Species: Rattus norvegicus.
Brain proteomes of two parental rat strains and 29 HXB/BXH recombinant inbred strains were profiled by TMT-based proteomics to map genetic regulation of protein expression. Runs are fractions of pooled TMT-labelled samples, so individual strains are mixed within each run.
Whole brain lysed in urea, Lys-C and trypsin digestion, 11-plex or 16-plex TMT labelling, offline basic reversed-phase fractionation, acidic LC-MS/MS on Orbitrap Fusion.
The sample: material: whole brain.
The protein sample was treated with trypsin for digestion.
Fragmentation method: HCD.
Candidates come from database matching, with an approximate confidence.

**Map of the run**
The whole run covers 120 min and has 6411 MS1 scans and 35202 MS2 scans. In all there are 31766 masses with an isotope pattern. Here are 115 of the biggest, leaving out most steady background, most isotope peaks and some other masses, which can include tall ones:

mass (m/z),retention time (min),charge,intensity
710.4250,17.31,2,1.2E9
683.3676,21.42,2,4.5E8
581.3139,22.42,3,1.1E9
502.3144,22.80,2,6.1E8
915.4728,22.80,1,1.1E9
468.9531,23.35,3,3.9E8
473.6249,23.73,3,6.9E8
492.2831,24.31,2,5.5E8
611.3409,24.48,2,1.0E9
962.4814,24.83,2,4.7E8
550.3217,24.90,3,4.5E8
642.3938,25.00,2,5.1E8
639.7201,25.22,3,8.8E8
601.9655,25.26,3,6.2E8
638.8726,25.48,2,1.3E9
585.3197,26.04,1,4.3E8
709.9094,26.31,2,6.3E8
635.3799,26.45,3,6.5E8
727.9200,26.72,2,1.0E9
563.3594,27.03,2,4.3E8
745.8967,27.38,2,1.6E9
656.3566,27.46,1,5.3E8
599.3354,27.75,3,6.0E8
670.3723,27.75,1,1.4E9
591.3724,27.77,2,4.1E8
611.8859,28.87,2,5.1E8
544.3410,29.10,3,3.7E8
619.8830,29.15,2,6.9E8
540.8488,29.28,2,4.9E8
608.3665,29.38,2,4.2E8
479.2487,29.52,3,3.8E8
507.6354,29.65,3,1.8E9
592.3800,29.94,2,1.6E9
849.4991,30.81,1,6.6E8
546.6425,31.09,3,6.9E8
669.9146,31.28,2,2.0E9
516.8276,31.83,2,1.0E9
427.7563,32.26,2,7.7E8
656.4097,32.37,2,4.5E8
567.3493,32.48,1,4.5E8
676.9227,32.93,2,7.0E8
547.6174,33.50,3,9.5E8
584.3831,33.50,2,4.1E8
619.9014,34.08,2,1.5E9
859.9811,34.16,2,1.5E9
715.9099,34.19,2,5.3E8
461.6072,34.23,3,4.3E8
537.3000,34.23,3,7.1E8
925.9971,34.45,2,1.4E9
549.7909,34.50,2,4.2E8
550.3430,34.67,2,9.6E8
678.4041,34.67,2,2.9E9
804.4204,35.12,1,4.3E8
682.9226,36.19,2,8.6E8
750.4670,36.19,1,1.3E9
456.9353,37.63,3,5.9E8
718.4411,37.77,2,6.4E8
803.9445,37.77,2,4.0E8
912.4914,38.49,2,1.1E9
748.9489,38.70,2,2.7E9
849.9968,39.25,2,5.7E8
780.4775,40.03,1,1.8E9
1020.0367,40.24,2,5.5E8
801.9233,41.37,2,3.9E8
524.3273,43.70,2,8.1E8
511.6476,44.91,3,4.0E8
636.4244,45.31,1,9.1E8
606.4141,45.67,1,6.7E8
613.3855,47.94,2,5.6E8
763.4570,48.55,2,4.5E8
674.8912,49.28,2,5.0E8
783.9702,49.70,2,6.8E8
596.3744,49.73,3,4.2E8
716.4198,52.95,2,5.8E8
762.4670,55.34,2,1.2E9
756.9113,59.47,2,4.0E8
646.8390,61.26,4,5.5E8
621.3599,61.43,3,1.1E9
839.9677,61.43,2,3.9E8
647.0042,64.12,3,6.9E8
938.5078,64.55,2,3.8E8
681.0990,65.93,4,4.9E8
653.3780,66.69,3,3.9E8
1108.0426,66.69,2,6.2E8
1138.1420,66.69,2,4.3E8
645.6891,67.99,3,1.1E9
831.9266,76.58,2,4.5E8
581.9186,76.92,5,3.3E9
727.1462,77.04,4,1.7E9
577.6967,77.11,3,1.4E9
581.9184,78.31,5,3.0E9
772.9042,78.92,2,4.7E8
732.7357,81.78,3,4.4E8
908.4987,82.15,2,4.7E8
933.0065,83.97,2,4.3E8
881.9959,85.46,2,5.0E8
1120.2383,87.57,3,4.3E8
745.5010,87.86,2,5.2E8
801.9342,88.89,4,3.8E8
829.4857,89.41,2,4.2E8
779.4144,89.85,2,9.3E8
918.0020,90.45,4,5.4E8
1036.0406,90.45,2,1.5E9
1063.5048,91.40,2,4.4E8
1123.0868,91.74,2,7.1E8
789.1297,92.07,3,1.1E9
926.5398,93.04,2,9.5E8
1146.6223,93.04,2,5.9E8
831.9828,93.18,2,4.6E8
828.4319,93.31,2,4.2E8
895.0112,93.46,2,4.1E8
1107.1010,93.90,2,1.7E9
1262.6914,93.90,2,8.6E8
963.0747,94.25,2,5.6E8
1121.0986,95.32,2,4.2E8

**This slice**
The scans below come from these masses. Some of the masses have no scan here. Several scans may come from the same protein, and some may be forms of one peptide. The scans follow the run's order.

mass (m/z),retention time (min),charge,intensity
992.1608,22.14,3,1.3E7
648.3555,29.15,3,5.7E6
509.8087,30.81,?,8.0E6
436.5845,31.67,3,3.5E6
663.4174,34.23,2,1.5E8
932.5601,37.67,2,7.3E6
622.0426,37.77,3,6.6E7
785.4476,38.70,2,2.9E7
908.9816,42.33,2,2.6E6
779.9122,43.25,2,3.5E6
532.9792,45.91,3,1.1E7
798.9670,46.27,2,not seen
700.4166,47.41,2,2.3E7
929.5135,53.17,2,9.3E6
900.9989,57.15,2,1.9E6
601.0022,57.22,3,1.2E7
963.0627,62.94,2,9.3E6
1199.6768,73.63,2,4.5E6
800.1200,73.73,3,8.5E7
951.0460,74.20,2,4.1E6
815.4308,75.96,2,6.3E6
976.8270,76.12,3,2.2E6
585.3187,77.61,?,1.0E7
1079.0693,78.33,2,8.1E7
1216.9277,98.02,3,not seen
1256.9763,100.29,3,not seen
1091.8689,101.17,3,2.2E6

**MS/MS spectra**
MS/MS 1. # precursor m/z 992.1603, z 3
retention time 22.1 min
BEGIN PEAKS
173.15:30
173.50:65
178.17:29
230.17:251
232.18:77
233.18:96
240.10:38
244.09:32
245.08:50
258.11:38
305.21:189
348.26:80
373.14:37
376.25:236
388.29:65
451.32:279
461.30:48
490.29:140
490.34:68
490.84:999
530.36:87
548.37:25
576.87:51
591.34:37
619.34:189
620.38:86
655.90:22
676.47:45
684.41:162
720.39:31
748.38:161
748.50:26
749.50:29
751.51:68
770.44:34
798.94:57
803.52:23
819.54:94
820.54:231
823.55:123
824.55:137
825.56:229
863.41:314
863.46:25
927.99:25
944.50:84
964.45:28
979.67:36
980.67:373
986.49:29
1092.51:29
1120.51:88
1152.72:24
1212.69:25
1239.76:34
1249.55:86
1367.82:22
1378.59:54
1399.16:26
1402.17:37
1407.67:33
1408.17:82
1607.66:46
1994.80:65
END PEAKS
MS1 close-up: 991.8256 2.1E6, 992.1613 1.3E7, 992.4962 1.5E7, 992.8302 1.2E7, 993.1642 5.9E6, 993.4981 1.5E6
Match: (+304.21)-ANEEDEQEEGGDGASGDPK(+304.21)K(+304.21) (0.99)
Annotated peaks: 240.10 = int EQ-H2O | 244.09 = int NE | 245.08 = int ED | 258.11 = int EQ | 305.21 = whole tag | 348.26 = a1 | 373.14 = int NEE | 376.25 = b1 | 451.32 = y1 | 490.29 = b2 | 490.84 = y3^2+ | 530.36 = int PK(+304.21) | 576.87 = y5^2+ | 591.34 = a3 | 619.34 = b3 | 620.38 = y6^2+ | 655.90 = y7^2+ | 684.41 = y8^2+ | 720.39 = a4 | 748.38 = b4 | 770.44 = y10^2+ | 798.94 = y11^2+ | 863.41 = b5 | 863.46 = y12^2+ | 927.99 = y13^2+ | 980.67 = y3 | 986.49 = p-NH3^3+ | 1092.51 = a7 | 1120.51 = b7 | 1152.72 = y5 | 1239.76 = y6 | 1249.55 = b8 | 1367.82 = y8 | 1378.59 = b9 | 1607.66 = b12 | 1994.80 = b17

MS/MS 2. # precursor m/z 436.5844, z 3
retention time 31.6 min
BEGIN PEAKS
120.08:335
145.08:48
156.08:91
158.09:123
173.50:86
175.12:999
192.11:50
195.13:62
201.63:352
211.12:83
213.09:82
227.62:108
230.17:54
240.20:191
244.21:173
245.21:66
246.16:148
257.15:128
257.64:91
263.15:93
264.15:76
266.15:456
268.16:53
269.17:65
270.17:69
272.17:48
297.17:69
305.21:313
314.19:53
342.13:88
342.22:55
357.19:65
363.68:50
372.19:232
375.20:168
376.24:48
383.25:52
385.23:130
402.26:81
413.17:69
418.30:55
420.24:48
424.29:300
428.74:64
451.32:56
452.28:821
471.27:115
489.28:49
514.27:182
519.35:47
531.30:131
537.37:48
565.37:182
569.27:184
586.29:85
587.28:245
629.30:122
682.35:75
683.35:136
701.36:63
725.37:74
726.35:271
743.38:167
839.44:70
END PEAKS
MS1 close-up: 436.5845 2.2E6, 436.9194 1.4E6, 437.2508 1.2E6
Match: (+304.21)-FLPDEARR (0.99)
Annotated peaks: 120.08 = immonium F | 158.09 = y1-NH3 | 175.12 = y1 | 201.63 = y3^2+ | 213.09 = int PD | 257.15 = y4-H2O^2+ | 257.64 = y4-NH3^2+ | 266.15 = y4^2+ | 305.21 = whole tag | 314.19 = y2-NH3 | 342.13 = int PDE | 357.19 = int EAR | 363.68 = y6-NH3^2+ | 372.19 = y6^2+ | 385.23 = y3-NH3 | 402.26 = y3 | 413.17 = int PDEA | 424.29 = a1 | 428.74 = y7^2+ | 452.28 = b1 | 514.27 = y4-NH3 | 531.30 = y4 | 537.37 = a2 | 565.37 = b2 | 569.27 = int PDEAR | 629.30 = y5-NH3 | 725.37 = y6-H2O | 726.35 = y6-NH3 | 743.38 = y6 | 839.44 = y7-NH3

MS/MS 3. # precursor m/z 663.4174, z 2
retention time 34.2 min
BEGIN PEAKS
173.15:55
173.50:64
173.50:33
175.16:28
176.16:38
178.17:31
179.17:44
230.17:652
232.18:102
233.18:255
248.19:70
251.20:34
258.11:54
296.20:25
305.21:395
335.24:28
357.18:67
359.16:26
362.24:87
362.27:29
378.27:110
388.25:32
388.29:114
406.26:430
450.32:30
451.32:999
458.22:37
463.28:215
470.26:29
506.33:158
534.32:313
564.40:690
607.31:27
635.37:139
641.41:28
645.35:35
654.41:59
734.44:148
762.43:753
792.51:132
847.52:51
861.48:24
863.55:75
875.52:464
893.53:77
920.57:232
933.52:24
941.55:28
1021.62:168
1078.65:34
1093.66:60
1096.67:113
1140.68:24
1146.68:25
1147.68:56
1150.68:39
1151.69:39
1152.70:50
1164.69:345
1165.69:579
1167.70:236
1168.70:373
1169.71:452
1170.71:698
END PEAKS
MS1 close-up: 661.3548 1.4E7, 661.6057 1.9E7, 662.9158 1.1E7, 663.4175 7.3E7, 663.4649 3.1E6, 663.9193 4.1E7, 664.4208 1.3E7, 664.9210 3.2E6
Match: (+304.21)-TGAEVLK(+304.21) (0.98)
Annotated peaks: 258.11 = int GAE | 305.21 = whole tag | 357.18 = int GAEV | 378.27 = a1 | 388.25 = y4-NH3^2+ | 406.26 = b1 | 451.32 = y1 | 463.28 = b2 | 506.33 = a3 | 534.32 = b3 | 564.40 = y2 | 645.35 = b4-H2O | 654.41 = p-H2O^2+ | 734.44 = a5 | 762.43 = b5 | 792.51 = y4 | 847.52 = a6 | 863.55 = y5 | 875.52 = b6 | 920.57 = y6

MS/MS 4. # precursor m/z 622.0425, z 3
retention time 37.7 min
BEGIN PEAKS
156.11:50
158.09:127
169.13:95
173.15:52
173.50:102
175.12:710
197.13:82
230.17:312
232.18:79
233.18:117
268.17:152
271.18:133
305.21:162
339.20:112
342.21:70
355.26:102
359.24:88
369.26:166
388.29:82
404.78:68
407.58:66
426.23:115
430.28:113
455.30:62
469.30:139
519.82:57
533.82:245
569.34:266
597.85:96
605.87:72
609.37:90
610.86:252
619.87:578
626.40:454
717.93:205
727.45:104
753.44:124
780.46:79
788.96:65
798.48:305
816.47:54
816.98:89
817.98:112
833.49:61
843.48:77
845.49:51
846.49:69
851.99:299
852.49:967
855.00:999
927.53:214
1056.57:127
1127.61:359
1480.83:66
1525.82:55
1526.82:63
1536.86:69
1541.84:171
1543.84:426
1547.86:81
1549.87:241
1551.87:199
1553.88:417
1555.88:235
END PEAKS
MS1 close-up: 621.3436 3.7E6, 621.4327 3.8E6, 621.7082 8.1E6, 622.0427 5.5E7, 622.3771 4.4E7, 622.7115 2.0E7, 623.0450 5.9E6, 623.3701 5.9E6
Match: (+304.21)-K(+304.21)AEEATPVAALR (0.99)
Annotated peaks: 158.09 = y1-NH3 | 169.13 = int PV-CO | 175.12 = y1 | 197.13 = int PV | 268.17 = int PVA | 271.18 = y2-NH3 | 305.21 = whole tag | 339.20 = int PVAA | 342.21 = y3-NH3 | 359.24 = y3 | 369.26 = b1^2+ | 404.78 = b2^2+ | 430.28 = y4 | 469.30 = b3^2+ | 533.82 = b4^2+ | 569.34 = b5^2+ | 609.37 = y6-NH3 | 610.86 = b6-H2O^2+ | 619.87 = b6^2+ | 626.40 = y6 | 717.93 = b8^2+ | 727.45 = y7 | 753.44 = b9^2+ | 788.96 = b10^2+ | 798.48 = y8 | 927.53 = y9 | 1056.57 = y10 | 1127.61 = y11

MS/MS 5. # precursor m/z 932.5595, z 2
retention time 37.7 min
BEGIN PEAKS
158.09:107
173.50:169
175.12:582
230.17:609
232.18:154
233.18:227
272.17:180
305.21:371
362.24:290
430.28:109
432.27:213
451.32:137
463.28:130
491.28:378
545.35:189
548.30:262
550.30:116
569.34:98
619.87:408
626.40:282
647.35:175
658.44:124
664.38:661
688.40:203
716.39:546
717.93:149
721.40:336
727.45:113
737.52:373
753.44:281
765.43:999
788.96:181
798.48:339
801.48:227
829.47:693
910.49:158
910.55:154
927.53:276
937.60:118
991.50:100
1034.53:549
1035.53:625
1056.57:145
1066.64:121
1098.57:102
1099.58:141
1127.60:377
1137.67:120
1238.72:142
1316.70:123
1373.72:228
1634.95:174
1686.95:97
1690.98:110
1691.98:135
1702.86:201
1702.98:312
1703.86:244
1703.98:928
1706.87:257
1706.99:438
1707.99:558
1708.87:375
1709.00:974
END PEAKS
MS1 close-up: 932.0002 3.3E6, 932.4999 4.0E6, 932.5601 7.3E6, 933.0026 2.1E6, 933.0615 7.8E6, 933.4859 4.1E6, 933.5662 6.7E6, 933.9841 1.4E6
Same neutral mass as scan 4, in a different charge state and at about the same time. The peaks in common include scan 4's y1, y4, y6, y7, y8, y9, y10 and y11.
Match: (+304.21)-K(+304.21)AEEATPVAALR (0.99)
Annotated peaks: 158.09 = y1-NH3 | 175.12 = y1 | 305.21 = whole tag | 430.28 = y4 | 619.87 = b6^2+ | 626.40 = y6 | 717.93 = b8^2+ | 727.45 = y7 | 737.52 = b1 | 753.44 = b9^2+ | 788.96 = b10^2+ | 798.48 = y8 | 927.53 = y9 | 937.60 = b3 | 1056.57 = y10 | 1066.64 = b4 | 1127.60 = y11 | 1137.67 = b5 | 1238.72 = b6
Probable second peptide in the scan: (+304.21)-GEGPAIPGDTPPPTPR (2+), giving 272.17 = y2 | 491.28 = b2 | 548.30 = b3 | 664.38 = y6 | 716.39 = b5 | 765.43 = y7 | 829.47 = b6 | 1034.53 = y10 | 1098.57 = b9

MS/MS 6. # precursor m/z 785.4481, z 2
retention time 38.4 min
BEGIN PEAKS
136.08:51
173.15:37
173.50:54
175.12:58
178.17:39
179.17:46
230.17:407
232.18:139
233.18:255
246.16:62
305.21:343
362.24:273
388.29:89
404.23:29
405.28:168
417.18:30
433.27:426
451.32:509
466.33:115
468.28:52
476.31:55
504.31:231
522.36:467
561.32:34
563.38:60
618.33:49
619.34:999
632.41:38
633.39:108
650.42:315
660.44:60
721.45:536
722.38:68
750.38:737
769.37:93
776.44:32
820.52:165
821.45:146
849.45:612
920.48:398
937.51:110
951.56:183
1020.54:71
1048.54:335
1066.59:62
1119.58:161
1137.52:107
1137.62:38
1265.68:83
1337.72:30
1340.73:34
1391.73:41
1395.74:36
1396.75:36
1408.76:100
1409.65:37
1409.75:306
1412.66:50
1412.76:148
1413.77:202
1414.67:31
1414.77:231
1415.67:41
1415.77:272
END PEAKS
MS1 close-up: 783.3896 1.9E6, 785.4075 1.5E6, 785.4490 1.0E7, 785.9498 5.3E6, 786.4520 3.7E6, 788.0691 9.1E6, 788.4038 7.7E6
Match: (+304.21)-GAADMVAQAK(+304.21) (0.99)
Annotated peaks: 305.21 = whole tag | 362.24 = b1 | 405.28 = a2 | 417.18 = int ADMV | 433.27 = b2 | 451.32 = y1 | 476.31 = a3 | 504.31 = b3 | 522.36 = y2 | 619.34 = b4 | 632.41 = y3-H2O | 633.39 = y3-NH3 | 650.42 = y3 | 721.45 = y4 | 722.38 = a5 | 750.38 = b5 | 776.44 = p-H2O^2+ | 820.52 = y5 | 821.45 = a6 | 849.45 = b6 | 920.48 = b7 | 951.56 = y6 | 1020.54 = a8 | 1048.54 = b8 | 1066.59 = y7 | 1119.58 = b9 | 1137.62 = y8

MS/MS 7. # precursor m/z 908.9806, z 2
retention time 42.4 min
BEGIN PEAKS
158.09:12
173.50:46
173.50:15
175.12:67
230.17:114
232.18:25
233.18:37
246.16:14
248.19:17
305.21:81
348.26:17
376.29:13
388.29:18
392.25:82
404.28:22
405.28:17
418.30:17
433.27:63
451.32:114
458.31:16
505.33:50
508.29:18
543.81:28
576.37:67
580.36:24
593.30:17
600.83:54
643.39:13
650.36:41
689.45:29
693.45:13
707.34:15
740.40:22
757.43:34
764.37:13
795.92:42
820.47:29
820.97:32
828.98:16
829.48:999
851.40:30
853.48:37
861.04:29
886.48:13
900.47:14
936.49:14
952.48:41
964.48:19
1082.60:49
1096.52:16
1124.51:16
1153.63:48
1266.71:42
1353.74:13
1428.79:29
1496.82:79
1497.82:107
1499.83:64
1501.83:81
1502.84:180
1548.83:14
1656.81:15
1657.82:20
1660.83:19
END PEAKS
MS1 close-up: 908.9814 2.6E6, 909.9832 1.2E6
Match: (+304.21)-QC(+57.02)NGSLC(+57.02)LEK(+304.21) (0.90)
Annotated peaks: 305.21 = whole tag | 405.28 = a1 | 433.27 = b1 | 451.32 = y1 | 580.36 = y2 | 593.30 = b2 | 693.45 = y3 | 707.34 = b3 | 764.37 = b4 | 851.40 = b5 | 853.48 = y4 | 900.47 = p-NH3^2+ | 936.49 = a6 | 964.48 = b6 | 1096.52 = a7 | 1124.51 = b7

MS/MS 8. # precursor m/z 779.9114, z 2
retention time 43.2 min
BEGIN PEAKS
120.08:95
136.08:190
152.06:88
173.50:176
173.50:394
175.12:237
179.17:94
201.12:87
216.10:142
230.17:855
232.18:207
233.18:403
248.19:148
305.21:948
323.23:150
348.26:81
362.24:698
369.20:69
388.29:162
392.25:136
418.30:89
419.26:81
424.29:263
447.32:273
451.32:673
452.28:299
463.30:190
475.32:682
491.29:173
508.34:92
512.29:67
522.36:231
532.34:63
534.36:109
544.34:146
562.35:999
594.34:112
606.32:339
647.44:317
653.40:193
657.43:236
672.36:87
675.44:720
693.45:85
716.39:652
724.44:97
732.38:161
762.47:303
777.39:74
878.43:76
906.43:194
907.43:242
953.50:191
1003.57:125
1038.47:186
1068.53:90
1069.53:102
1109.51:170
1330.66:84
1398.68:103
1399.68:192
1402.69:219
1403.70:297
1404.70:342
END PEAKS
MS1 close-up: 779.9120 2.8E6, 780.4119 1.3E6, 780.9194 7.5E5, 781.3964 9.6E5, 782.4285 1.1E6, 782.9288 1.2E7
Match: (+304.21)-WDGNEMAK(+304.21) (0.90)
Annotated peaks: 305.21 = whole tag | 451.32 = y1 | 463.30 = a1 | 491.29 = b1 | 522.36 = y2 | 606.32 = b2 | 653.40 = y3 | 777.39 = b4 | 878.43 = a5 | 906.43 = b5 | 953.50 = y6 | 1068.53 = y7 | 1069.53 = y7 13C

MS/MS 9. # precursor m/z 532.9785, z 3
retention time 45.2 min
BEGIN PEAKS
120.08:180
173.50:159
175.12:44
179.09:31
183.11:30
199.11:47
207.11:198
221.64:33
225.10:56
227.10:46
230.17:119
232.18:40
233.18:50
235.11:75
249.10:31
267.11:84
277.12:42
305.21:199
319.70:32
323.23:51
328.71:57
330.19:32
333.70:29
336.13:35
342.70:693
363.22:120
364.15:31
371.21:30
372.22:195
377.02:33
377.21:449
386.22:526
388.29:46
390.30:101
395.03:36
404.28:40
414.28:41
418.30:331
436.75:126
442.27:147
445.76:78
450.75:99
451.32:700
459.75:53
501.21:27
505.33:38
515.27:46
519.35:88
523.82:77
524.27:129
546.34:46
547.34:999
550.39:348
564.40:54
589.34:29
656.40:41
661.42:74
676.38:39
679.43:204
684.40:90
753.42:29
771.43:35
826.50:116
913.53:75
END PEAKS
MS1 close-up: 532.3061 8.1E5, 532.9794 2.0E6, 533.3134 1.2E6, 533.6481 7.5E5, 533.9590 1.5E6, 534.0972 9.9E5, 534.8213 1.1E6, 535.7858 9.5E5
Match: (+304.21)-IEHSFEVK(+304.21) (0.99)
Annotated peaks: 120.08 = immonium F | 207.11 = int SF-CO | 225.10 = int HS | 235.11 = int SF | 249.10 = int EH-H2O | 267.11 = int EH | 277.12 = int FE | 305.21 = whole tag | 333.70 = b3-H2O^2+ | 342.70 = b3^2+ | 364.15 = int SFE | 377.21 = b4-H2O^2+ | 386.22 = b4^2+ | 390.30 = a1 | 418.30 = b1 | 450.75 = b5-H2O^2+ | 451.32 = y1 | 459.75 = b5^2+ | 501.21 = int EHSF | 515.27 = b6-H2O^2+ | 519.35 = a2 | 524.27 = b6^2+ | 547.34 = b2 | 550.39 = y2 | 656.40 = a3 | 661.42 = y3-H2O | 679.43 = y3 | 684.40 = b3 | 753.42 = b4-H2O | 771.43 = b4 | 826.50 = y4 | 913.53 = y5

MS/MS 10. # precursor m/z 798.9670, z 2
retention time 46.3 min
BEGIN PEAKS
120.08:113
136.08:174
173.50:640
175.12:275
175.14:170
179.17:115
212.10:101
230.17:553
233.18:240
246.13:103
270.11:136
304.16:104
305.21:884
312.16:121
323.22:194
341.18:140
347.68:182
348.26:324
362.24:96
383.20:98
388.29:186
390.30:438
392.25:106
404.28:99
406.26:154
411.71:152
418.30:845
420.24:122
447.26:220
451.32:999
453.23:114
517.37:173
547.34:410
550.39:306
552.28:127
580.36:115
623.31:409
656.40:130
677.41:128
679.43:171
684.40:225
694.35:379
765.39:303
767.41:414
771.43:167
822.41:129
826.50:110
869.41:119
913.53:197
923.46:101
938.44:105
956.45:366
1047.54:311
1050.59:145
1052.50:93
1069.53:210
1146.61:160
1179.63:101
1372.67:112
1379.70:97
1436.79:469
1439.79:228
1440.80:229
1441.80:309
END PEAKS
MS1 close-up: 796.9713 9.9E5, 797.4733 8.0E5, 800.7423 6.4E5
Same neutral mass as scan 9, in a different charge state. Recurring here: scan 9's b2, b3, b4, y1, y2, y3, y4 and y5.
Match: (+304.21)-IEHSFEVK(+304.21) (0.99)
Annotated peaks: 120.08 = immonium F | 305.21 = whole tag | 390.30 = a1 | 418.30 = b1 | 451.32 = y1 | 547.34 = b2 | 550.39 = y2 | 656.40 = a3 | 679.43 = y3 | 684.40 = b3 | 771.43 = b4 | 826.50 = y4 | 913.53 = y5 | 1047.54 = b6 | 1050.59 = y6 | 1146.61 = b7 | 1179.63 = y7

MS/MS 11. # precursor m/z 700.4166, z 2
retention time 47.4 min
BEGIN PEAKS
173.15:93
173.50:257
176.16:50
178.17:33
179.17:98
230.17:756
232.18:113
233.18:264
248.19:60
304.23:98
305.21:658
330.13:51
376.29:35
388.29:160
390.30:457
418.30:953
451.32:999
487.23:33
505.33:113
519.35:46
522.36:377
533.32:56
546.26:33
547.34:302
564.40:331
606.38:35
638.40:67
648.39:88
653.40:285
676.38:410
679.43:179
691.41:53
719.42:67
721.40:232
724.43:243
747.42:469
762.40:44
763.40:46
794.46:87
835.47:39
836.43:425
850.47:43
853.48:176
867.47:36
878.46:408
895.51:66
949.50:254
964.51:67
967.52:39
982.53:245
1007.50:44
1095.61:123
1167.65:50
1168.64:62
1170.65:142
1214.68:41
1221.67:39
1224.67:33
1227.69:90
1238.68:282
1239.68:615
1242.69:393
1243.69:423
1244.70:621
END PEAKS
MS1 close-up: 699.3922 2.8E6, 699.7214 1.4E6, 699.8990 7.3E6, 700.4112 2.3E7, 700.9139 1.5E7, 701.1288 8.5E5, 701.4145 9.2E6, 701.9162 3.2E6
Match: (+304.21)-LSTDDLK(+304.21) (0.99)
Annotated peaks: 305.21 = whole tag | 390.30 = a1 | 418.30 = b1 | 451.32 = y1 | 505.33 = b2 | 564.40 = y2 | 606.38 = b3 | 679.43 = y3 | 691.41 = p-H2O^2+ | 721.40 = b4 | 794.46 = y4 | 836.43 = b5 | 895.51 = y5
Probable second peptide in the scan: (+304.21)-LEEAMAK(+304.21) (2+), giving 522.36 = y2 | 547.34 = b2 | 653.40 = y3 | 676.38 = b3 | 724.43 = y4 | 747.42 = b4 | 853.48 = y5 | 878.46 = b5 | 949.50 = b6

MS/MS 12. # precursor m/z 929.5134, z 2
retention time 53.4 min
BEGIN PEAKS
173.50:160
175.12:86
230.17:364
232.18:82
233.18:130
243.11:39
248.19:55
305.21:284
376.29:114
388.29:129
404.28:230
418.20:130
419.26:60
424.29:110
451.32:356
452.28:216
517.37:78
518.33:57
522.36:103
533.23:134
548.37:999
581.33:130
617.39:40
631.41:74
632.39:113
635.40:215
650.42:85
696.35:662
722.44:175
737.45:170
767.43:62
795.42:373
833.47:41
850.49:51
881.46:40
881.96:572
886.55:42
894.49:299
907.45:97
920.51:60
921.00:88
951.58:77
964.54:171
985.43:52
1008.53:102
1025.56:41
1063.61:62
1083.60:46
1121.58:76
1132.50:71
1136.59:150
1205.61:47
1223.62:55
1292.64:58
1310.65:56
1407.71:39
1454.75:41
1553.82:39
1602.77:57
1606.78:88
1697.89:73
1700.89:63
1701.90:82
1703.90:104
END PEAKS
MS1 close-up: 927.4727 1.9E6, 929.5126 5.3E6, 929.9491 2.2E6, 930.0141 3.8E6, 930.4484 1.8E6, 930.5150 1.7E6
Match: (+304.21)-FEDVVNQSSPK(+304.21) (0.99)
Annotated peaks: 243.11 = int NQ | 305.21 = whole tag | 424.29 = a1 | 451.32 = y1 | 452.28 = b1 | 548.37 = y2 | 581.33 = b2 | 617.39 = y3-H2O | 635.40 = y3 | 696.35 = b3 | 722.44 = y4 | 767.43 = a4 | 795.42 = b4 | 833.47 = y5-NH3 | 850.49 = y5 | 894.49 = b5 | 920.51 = p-H2O^2+ | 921.00 = p-NH3^2+ | 964.54 = y6 | 1008.53 = b6 | 1063.61 = y7 | 1136.59 = b7 | 1205.61 = b8-H2O | 1223.62 = b8 | 1292.64 = b9-H2O | 1310.65 = b9 | 1407.71 = b10
Probable second peptide in the scan: (+304.21)-VLDC(+57.02)DTISQAK(+304.21) (2+), giving 517.37 = b2 | 522.36 = y2 | 632.39 = b3 | 650.42 = y3 | 737.45 = y4 | 907.45 = b5 | 951.58 = y6 | 1121.58 = b7 | 1454.75 = y10

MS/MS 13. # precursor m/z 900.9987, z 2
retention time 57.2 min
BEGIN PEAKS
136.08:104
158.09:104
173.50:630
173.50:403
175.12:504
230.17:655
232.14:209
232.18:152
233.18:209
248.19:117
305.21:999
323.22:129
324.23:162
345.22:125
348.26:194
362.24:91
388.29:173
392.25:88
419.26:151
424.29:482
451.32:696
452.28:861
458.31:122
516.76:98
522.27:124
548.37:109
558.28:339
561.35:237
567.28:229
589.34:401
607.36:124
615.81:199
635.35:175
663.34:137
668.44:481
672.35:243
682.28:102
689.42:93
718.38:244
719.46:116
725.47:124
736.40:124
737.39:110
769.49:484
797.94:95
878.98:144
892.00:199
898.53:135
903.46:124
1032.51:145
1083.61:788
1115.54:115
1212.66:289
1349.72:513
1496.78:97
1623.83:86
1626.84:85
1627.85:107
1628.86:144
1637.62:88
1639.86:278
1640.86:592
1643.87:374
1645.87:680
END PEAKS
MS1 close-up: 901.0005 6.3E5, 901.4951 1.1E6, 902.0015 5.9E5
Match: (+304.21)-FHEGQETPLLLGR (0.99)
Annotated peaks: 158.09 = y1-NH3 | 175.12 = y1 | 232.14 = y2 | 305.21 = whole tag | 324.23 = int PLL | 345.22 = y3 | 424.29 = a1 | 452.28 = b1 | 458.31 = y4 | 516.76 = b6^2+ | 558.28 = b7-H2O^2+ | 561.35 = a2 | 567.28 = b7^2+ | 589.34 = b2 | 615.81 = b8^2+ | 663.34 = b9-H2O^2+ | 668.44 = y6 | 672.35 = b9^2+ | 718.38 = b3 | 769.49 = y7 | 892.00 = p-H2O^2+ | 898.53 = y8 | 903.46 = b5 | 1032.51 = b6 | 1083.61 = y10 | 1115.54 = b7-H2O | 1212.66 = y11 | 1349.72 = y12

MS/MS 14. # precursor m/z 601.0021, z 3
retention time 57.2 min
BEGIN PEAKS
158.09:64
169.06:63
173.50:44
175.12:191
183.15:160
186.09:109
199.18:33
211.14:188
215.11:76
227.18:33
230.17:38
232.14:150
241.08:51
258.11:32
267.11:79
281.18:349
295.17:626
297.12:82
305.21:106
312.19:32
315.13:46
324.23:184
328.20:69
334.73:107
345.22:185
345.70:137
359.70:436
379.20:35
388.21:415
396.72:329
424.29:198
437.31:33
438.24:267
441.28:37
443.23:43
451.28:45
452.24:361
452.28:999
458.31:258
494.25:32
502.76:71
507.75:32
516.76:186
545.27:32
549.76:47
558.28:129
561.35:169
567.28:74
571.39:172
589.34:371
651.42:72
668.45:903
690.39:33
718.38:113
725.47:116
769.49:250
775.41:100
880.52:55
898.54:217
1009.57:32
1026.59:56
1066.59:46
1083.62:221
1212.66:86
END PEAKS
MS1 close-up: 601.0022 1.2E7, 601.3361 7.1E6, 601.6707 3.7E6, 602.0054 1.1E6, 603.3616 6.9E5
The same neutral mass as scan 13, in a different charge state and at about the same time. Recurring here: scan 13's y2, y3, y4, y6, y7, y8, y10 and y11.
Match: (+304.21)-FHEGQETPLLLGR (0.99)
Annotated peaks: 158.09 = y1-NH3 | 175.12 = y1 | 183.15 = int PL-CO | 186.09 = int GQ | 199.18 = int LL-CO | 211.14 = int PL | 215.11 = y2-NH3 | 227.18 = int LL | 232.14 = y2 | 258.11 = int QE | 267.11 = int HE | 295.17 = b2^2+ | 297.12 = int EGQ-H2O | 305.21 = whole tag | 312.19 = int TPL | 315.13 = int EGQ | 324.23 = int PLL | 328.20 = y3-NH3 | 334.73 = y6^2+ | 345.22 = y3 | 359.70 = b3^2+ | 379.20 = b4-H2O^2+ | 388.21 = b4^2+ | 424.29 = a1 | 437.31 = int PLLL | 441.28 = y4-NH3 | 443.23 = b5-H2O^2+ | 452.24 = b5^2+ | 452.28 = b1 | 458.31 = y4 | 507.75 = b6-H2O^2+ | 516.76 = b6^2+ | 558.28 = b7-H2O^2+ | 561.35 = a2 | 567.28 = b7^2+ | 571.39 = y5 | 589.34 = b2 | 651.42 = y6-NH3 | 668.45 = y6 | 690.39 = a3 | 718.38 = b3 | 769.49 = y7 | 775.41 = b4 | 880.52 = y8-H2O | 898.54 = y8 | 1009.57 = y9-NH3 | 1026.59 = y9 | 1066.59 = y10-NH3 | 1083.62 = y10 | 1212.66 = y11

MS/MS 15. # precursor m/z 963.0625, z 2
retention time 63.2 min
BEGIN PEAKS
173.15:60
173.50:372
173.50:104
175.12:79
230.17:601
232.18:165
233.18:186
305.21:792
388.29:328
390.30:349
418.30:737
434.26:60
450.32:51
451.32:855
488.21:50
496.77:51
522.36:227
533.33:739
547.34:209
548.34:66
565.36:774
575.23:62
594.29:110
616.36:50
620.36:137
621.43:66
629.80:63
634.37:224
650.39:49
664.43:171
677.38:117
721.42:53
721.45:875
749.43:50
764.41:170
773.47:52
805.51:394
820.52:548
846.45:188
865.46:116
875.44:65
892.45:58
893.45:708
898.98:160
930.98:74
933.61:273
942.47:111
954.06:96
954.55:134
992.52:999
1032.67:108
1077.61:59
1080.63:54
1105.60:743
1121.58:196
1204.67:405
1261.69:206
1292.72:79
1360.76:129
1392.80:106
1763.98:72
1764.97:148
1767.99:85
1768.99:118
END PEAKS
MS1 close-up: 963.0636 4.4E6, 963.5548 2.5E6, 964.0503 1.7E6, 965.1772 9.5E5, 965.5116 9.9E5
Match: (+304.21)-IDSGSEVIVGVNK(+304.21) (0.99)
Annotated peaks: 305.21 = whole tag | 390.30 = a1 | 418.30 = b1 | 451.32 = y1 | 533.33 = b2 | 548.34 = y2-NH3 | 565.36 = y2 | 616.36 = y9-NH3^2+ | 620.36 = b3 | 664.43 = y3 | 677.38 = b4 | 721.45 = y4 | 764.41 = b5 | 820.52 = y5 | 865.46 = a6 | 875.44 = b6-H2O | 893.45 = b6 | 933.61 = y6 | 954.06 = p-H2O^2+ | 954.55 = p-NH3^2+ | 992.52 = b7 | 1032.67 = y7 | 1077.61 = a8 | 1105.60 = b8 | 1204.67 = b9 | 1261.69 = b10 | 1360.76 = b11 | 1392.80 = y11

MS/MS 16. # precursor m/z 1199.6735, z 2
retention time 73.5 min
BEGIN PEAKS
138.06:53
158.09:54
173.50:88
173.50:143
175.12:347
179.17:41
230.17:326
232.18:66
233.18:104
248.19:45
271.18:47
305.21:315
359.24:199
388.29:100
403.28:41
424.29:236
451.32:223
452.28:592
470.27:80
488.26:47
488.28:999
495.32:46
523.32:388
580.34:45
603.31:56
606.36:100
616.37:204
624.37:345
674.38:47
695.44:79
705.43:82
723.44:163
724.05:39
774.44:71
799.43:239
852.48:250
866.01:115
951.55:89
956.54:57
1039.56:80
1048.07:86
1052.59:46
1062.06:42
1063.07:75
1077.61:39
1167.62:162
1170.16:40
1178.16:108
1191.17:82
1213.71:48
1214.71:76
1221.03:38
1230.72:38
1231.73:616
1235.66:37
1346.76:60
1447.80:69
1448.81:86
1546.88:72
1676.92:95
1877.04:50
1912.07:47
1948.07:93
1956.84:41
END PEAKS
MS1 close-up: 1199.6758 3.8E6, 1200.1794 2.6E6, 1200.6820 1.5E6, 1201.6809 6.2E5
Match: (+304.21)-FATVEVTDK(+304.21)PVDEALR (0.99)
Annotated peaks: 158.09 = y1-NH3 | 175.12 = y1 | 271.18 = y2-NH3 | 305.21 = whole tag | 359.24 = y3 | 424.29 = a1 | 452.28 = b1 | 470.27 = y4-H2O | 488.28 = y4 | 495.32 = a2 | 523.32 = b2 | 603.31 = y5 | 606.36 = b3-H2O | 616.37 = y8^2+ | 624.37 = b3 | 695.44 = a4 | 705.43 = b4-H2O | 723.44 = b4 | 799.43 = y7 | 852.48 = b5 | 951.55 = b6 | 1052.59 = b7 | 1167.62 = b8 | 1191.17 = p-NH3^2+ | 1213.71 = y8-H2O | 1214.71 = y8-NH3 | 1231.73 = y8 | 1346.76 = y9 | 1447.80 = y10 | 1448.81 = y10 13C | 1546.88 = y11

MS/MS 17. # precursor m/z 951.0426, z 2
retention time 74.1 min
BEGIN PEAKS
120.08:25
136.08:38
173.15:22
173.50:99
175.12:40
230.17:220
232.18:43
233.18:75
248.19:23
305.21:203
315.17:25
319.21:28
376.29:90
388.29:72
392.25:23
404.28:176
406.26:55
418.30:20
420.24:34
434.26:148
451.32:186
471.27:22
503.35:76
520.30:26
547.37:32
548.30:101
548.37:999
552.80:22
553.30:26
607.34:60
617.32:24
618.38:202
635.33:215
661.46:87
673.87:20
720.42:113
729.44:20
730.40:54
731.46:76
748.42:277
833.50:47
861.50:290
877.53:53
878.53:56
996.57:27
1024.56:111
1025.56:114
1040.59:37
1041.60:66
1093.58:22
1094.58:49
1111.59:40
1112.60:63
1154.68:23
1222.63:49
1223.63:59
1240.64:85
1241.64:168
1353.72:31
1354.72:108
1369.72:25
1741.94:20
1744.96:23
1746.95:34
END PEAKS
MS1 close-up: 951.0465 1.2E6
Match: (+304.21)-ENSLLYSEIPK(+304.21) (0.99)
Annotated peaks: 136.08 = immonium Y | 305.21 = whole tag | 315.17 = int NSL | 406.26 = a1 | 434.26 = b1 | 451.32 = y1 | 520.30 = a2 | 548.30 = b2 | 548.37 = y2 | 607.34 = a3 | 617.32 = b3-H2O | 635.33 = b3 | 661.46 = y3 | 720.42 = a4 | 730.40 = b4-H2O | 748.42 = b4 | 833.50 = a5 | 861.50 = b5 | 877.53 = y5 | 878.53 = y5 13C | 996.57 = a6 | 1024.56 = b6 | 1025.56 = b6 13C | 1040.59 = y6 | 1093.58 = b7-H2O | 1111.59 = b7 | 1222.63 = b8-H2O | 1223.63 = b8-H2O 13C | 1240.64 = b8 | 1353.72 = b9

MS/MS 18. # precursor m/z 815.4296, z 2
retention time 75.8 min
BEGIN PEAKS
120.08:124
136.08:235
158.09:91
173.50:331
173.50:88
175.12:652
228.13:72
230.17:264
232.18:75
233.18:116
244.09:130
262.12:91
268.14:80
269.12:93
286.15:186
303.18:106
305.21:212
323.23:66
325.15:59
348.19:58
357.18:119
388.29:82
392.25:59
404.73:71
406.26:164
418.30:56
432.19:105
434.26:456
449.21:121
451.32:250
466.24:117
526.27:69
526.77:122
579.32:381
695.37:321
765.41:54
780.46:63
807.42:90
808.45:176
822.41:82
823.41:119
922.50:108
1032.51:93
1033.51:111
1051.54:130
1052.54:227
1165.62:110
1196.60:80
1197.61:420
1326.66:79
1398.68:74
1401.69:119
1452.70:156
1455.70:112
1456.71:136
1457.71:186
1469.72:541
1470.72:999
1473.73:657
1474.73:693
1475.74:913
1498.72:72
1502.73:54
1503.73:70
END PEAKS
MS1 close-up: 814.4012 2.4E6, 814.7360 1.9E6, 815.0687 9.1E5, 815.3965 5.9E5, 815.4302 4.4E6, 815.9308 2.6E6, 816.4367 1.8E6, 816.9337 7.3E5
Match: (+304.21)-EFNLNELYQR (0.99)
Annotated peaks: 120.08 = immonium F | 136.08 = immonium Y | 158.09 = y1-NH3 | 175.12 = y1 | 286.15 = y2-NH3 | 303.18 = y2 | 305.21 = whole tag | 357.18 = int LNE | 406.26 = a1 | 434.26 = b1 | 449.21 = y3-NH3 | 466.24 = y3 | 579.32 = y4 | 695.37 = b3 | 780.46 = a4 | 808.45 = b4 | 822.41 = y6 | 922.50 = b5 | 1032.51 = y8-NH3 | 1033.51 = y8-NH3 13C | 1051.54 = b6 | 1196.60 = y9

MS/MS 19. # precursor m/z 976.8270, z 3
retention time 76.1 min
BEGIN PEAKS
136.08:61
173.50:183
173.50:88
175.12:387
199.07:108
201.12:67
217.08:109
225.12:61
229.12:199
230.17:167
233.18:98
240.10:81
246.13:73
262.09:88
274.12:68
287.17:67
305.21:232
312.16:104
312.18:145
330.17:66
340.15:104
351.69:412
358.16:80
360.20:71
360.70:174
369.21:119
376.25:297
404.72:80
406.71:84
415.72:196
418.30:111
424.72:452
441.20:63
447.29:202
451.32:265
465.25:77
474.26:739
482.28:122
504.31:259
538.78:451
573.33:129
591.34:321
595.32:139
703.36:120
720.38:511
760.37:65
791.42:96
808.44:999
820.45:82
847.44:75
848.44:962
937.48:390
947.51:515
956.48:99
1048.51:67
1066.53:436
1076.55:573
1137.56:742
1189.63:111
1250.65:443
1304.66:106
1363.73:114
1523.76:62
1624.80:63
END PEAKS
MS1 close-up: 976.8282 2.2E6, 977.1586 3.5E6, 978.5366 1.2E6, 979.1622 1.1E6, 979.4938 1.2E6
Match: (+304.21)-AAGSEQVELDTC(+57.02)LLAEEPTQGLHR (0.99)
Annotated peaks: 175.12 = y1 | 199.07 = int SE-H2O | 201.12 = int VE-CO | 217.08 = int SE | 229.12 = int VE | 246.13 = int C(+57.02)L-CO | 262.09 = int TC(+57.02) | 274.12 = int C(+57.02)L | 305.21 = whole tag | 312.16 = int LDT-H2O | 312.18 = y2 | 330.17 = int LDT | 340.15 = int ELD-H2O | 358.16 = int ELD | 376.25 = b1 | 404.72 = y7^2+ | 447.29 = b2 | 465.25 = y4-NH3 | 482.28 = y4 | 504.31 = b3 | 573.33 = b4-H2O | 591.34 = b4 | 720.38 = b5 | 791.42 = y7-NH3 | 808.44 = y7 | 820.45 = a6 | 848.44 = b6 | 937.48 = y8 | 947.51 = b7 | 1048.51 = y9-H2O | 1066.53 = y9 | 1076.55 = b8 | 1137.56 = y10 | 1189.63 = b9 | 1250.65 = y11 | 1304.66 = b10 | 1363.73 = y12 | 1523.76 = y13 | 1624.80 = y14

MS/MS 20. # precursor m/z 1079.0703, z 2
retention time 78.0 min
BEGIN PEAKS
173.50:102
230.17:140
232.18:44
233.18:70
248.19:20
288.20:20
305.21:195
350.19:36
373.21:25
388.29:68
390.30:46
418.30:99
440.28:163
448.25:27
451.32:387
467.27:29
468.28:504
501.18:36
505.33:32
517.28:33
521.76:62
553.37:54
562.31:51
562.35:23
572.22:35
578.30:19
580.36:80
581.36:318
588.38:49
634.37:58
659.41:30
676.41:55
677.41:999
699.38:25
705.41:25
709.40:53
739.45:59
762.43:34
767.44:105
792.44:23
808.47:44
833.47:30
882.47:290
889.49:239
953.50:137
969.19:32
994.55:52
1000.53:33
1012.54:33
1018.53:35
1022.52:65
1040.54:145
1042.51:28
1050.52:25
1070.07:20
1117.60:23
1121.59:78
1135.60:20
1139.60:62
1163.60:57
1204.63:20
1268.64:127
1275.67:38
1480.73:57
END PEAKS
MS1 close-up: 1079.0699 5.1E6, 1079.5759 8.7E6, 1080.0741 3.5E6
Match: (+304.21)-YLWDASVEPDPEK(+304.21) (0.99)
Annotated peaks: 305.21 = whole tag | 440.28 = a1 | 451.32 = y1 | 468.28 = b1 | 553.37 = a2 | 562.35 = y2-H2O | 580.36 = y2 | 581.36 = b2 | 659.41 = y3-H2O | 677.41 = y3 | 739.45 = a3 | 767.44 = b3 | 792.44 = y4 | 882.47 = b4 | 889.49 = y5 | 953.50 = b5 | 1000.53 = y6-H2O | 1012.54 = a6 | 1018.53 = y6 | 1022.52 = b6-H2O | 1040.54 = b6 | 1070.07 = p-H2O^2+ | 1117.60 = y7 | 1121.59 = b7-H2O | 1139.60 = b7 | 1204.63 = y8 | 1268.64 = b8 | 1275.67 = y9 | 1480.73 = b10

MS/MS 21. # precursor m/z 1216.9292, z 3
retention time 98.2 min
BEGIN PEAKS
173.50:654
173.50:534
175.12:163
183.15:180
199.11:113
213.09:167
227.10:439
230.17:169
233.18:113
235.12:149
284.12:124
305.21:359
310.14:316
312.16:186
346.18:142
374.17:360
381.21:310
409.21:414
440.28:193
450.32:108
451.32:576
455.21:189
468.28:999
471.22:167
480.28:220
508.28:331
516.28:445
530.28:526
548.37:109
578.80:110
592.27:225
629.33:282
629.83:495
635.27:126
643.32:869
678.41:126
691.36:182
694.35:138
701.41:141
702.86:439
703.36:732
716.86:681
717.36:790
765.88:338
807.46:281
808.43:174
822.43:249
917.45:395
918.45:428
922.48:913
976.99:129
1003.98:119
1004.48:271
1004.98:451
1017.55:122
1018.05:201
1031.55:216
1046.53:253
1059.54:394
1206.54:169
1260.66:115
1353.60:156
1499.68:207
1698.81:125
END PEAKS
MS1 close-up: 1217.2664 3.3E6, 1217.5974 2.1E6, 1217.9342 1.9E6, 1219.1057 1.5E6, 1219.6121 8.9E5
Match: (+304.21)-YPLEDHPEFPLPPDVVFFC(+57.02)QPEGC(+57.02)LSVR (0.90)
Annotated peaks: 175.12 = y1 | 284.12 = int PEG | 305.21 = whole tag | 310.14 = int PPD | 312.16 = int PDV | 374.17 = int PEF | 409.21 = int PPDV | 440.28 = a1 | 455.21 = int PLED | 468.28 = b1 | 471.22 = int PEFP | 508.28 = int PPDVV | 530.28 = b6^2+ | 578.80 = b7^2+ | 592.27 = int PLEDH | 643.32 = b8^2+ | 678.41 = b3 | 691.36 = y6 | 716.86 = b9^2+ | 717.36 = b9^2+ 13C | 807.46 = b4 | 917.45 = y8 | 918.45 = y8 13C | 922.48 = b5 | 1003.98 = y17^2+ | 1004.48 = y17^2+ 13C | 1004.98 = y17^2+ 13C2 | 1031.55 = a6 | 1059.54 = b6 | 1499.68 = y12

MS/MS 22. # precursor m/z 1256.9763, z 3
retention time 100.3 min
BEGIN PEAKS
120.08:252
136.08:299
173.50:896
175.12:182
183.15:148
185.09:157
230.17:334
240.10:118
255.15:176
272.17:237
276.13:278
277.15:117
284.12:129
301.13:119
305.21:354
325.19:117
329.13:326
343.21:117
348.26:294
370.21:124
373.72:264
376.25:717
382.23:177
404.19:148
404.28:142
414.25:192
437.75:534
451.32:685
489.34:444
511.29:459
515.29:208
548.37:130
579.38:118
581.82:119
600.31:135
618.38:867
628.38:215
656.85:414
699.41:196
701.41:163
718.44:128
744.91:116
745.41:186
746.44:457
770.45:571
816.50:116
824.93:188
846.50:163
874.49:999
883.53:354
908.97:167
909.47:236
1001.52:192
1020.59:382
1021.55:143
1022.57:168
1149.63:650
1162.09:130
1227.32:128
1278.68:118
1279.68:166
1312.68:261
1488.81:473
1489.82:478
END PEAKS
Match: (+304.21)-ALEQQFQYILDDPSPAC(+57.02)PLEEHLAALTAAPR (0.99)
Annotated peaks: 120.08 = immonium F | 136.08 = immonium Y | 175.12 = y1 | 185.09 = int PS | 255.15 = y2-NH3 | 272.17 = y2 | 276.13 = int QF | 277.15 = int YI | 305.21 = whole tag | 329.13 = int PAC(+57.02) | 343.21 = y3 | 348.26 = a1 | 376.25 = b1 | 404.19 = int QQF | 414.25 = y4 | 489.34 = b2 | 515.29 = y5 | 618.38 = b3 | 628.38 = y6 | 699.41 = y7 | 718.44 = a4 | 744.91 = y14^2+ | 745.41 = y14^2+ 13C | 746.44 = b4 | 770.45 = y8 | 824.93 = y15^2+ | 846.50 = a5 | 874.49 = b5 | 883.53 = y9 | 908.97 = y17^2+ | 909.47 = y17^2+ 13C | 1020.59 = y10 | 1149.63 = b7 | 1278.68 = y12 | 1279.68 = y12 13C | 1312.68 = b8 | 1488.81 = y14 | 1489.82 = y14 13C

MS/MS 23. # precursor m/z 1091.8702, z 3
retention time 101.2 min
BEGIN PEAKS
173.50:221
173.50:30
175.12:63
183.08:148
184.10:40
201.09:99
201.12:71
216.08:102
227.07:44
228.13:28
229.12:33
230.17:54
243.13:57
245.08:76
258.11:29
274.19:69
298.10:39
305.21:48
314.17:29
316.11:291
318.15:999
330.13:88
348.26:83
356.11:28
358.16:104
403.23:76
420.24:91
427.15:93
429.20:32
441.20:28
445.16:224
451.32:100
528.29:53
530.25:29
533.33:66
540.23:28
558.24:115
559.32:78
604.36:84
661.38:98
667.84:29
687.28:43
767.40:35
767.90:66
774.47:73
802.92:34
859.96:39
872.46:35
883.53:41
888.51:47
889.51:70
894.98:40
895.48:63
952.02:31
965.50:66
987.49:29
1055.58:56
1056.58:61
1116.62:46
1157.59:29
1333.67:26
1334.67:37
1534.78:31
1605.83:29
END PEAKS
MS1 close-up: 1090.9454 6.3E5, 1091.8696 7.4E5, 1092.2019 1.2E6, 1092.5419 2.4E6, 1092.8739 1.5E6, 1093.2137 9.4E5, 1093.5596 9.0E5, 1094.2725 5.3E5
Match: (+42.01)-SAEDLEAQEDELLALASIYDGDEFRK(+304.21) (0.90)
Annotated peaks: 183.08 = b2-H2O | 201.09 = b2 | 298.10 = int AED-H2O | 305.21 = whole tag | 314.17 = int LEA | 316.11 = int AED | 330.13 = b3 | 358.16 = int EDL | 427.15 = b4-H2O | 429.20 = int AEDL | 445.16 = b4 | 451.32 = y1 | 528.29 = y6^2+ | 530.25 = a5 | 540.23 = b5-H2O | 558.24 = b5 | 687.28 = b6 | 767.40 = y10^2+ | 802.92 = y11^2+ | 883.53 = y4 | 894.98 = y13^2+ | 895.48 = y13^2+ 13C | 1055.58 = y6 | 1056.58 = y6 13C | 1333.67 = y8 | 1334.67 = y8 13C

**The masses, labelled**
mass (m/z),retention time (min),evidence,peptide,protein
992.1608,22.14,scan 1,(+304.21)-ANEEDEQEEGGDGASGDPK(+304.21)K(+304.21),Pdap1
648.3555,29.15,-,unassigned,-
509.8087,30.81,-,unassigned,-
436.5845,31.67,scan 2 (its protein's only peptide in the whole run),(+304.21)-FLPDEARR,Ndufc2 (rests on one peptide)
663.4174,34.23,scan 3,(+304.21)-TGAEVLK(+304.21),Rogdi
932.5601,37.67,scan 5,(+304.21)-K(+304.21)AEEATPVAALR,Epb41l3
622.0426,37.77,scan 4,(+304.21)-K(+304.21)AEEATPVAALR,Epb41l3
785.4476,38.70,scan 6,(+304.21)-GAADMVAQAK(+304.21),Dpysl4
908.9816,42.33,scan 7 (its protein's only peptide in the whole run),(+304.21)-QC(+57.02)NGSLC(+57.02)LEK(+304.21),Bcl11a (rests on one peptide)
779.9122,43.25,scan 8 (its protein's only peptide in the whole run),(+304.21)-WDGNEMAK(+304.21),Babam2 (rests on one peptide)
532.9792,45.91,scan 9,(+304.21)-IEHSFEVK(+304.21),A1m
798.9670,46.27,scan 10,(+304.21)-IEHSFEVK(+304.21),A1m
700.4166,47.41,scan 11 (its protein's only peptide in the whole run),(+304.21)-LSTDDLK(+304.21),Scn2b (rests on one peptide)
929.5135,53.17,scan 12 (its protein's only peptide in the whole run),(+304.21)-FEDVVNQSSPK(+304.21),Tial1 (rests on one peptide)
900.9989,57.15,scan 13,(+304.21)-FHEGQETPLLLGR,Madd
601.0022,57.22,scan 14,(+304.21)-FHEGQETPLLLGR,Madd
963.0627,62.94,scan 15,(+304.21)-IDSGSEVIVGVNK(+304.21),Mmut
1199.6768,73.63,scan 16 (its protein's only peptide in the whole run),(+304.21)-FATVEVTDK(+304.21)PVDEALR,Hebp1 (rests on one peptide)
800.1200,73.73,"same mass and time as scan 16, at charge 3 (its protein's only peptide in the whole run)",(+304.21)-FATVEVTDK(+304.21)PVDEALR,Hebp1 (rests on one peptide)
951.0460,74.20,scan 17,(+304.21)-ENSLLYSEIPK(+304.21),Dpp9
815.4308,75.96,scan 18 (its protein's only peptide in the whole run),(+304.21)-EFNLNELYQR,Tmx2 (rests on one peptide)
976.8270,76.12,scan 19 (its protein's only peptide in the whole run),(+304.21)-AAGSEQVELDTC(+57.02)LLAEEPTQGLHR,Lama1 (rests on one peptide)
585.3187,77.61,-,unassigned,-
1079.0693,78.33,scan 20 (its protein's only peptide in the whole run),(+304.21)-YLWDASVEPDPEK(+304.21),Ndufb7 (rests on one peptide)
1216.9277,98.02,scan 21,(+304.21)-YPLEDHPEFPLPPDVVFFC(+57.02)QPEGC(+57.02)LSVR,Madd
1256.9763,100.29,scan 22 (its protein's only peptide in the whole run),(+304.21)-ALEQQFQYILDDPSPAC(+57.02)PLEEHLAALTAAPR,Cpt1c (rests on one peptide)
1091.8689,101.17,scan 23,(+42.01)-SAEDLEAQEDELLALASIYDGDEFRK(+304.21),Rnf14

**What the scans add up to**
- Scans 13, 14 and 21: 2 peptides of MAP kinase-activating death domain protein (Madd, O08873). These scans cover residues 37-64 and 447-459 of its 1602 residues.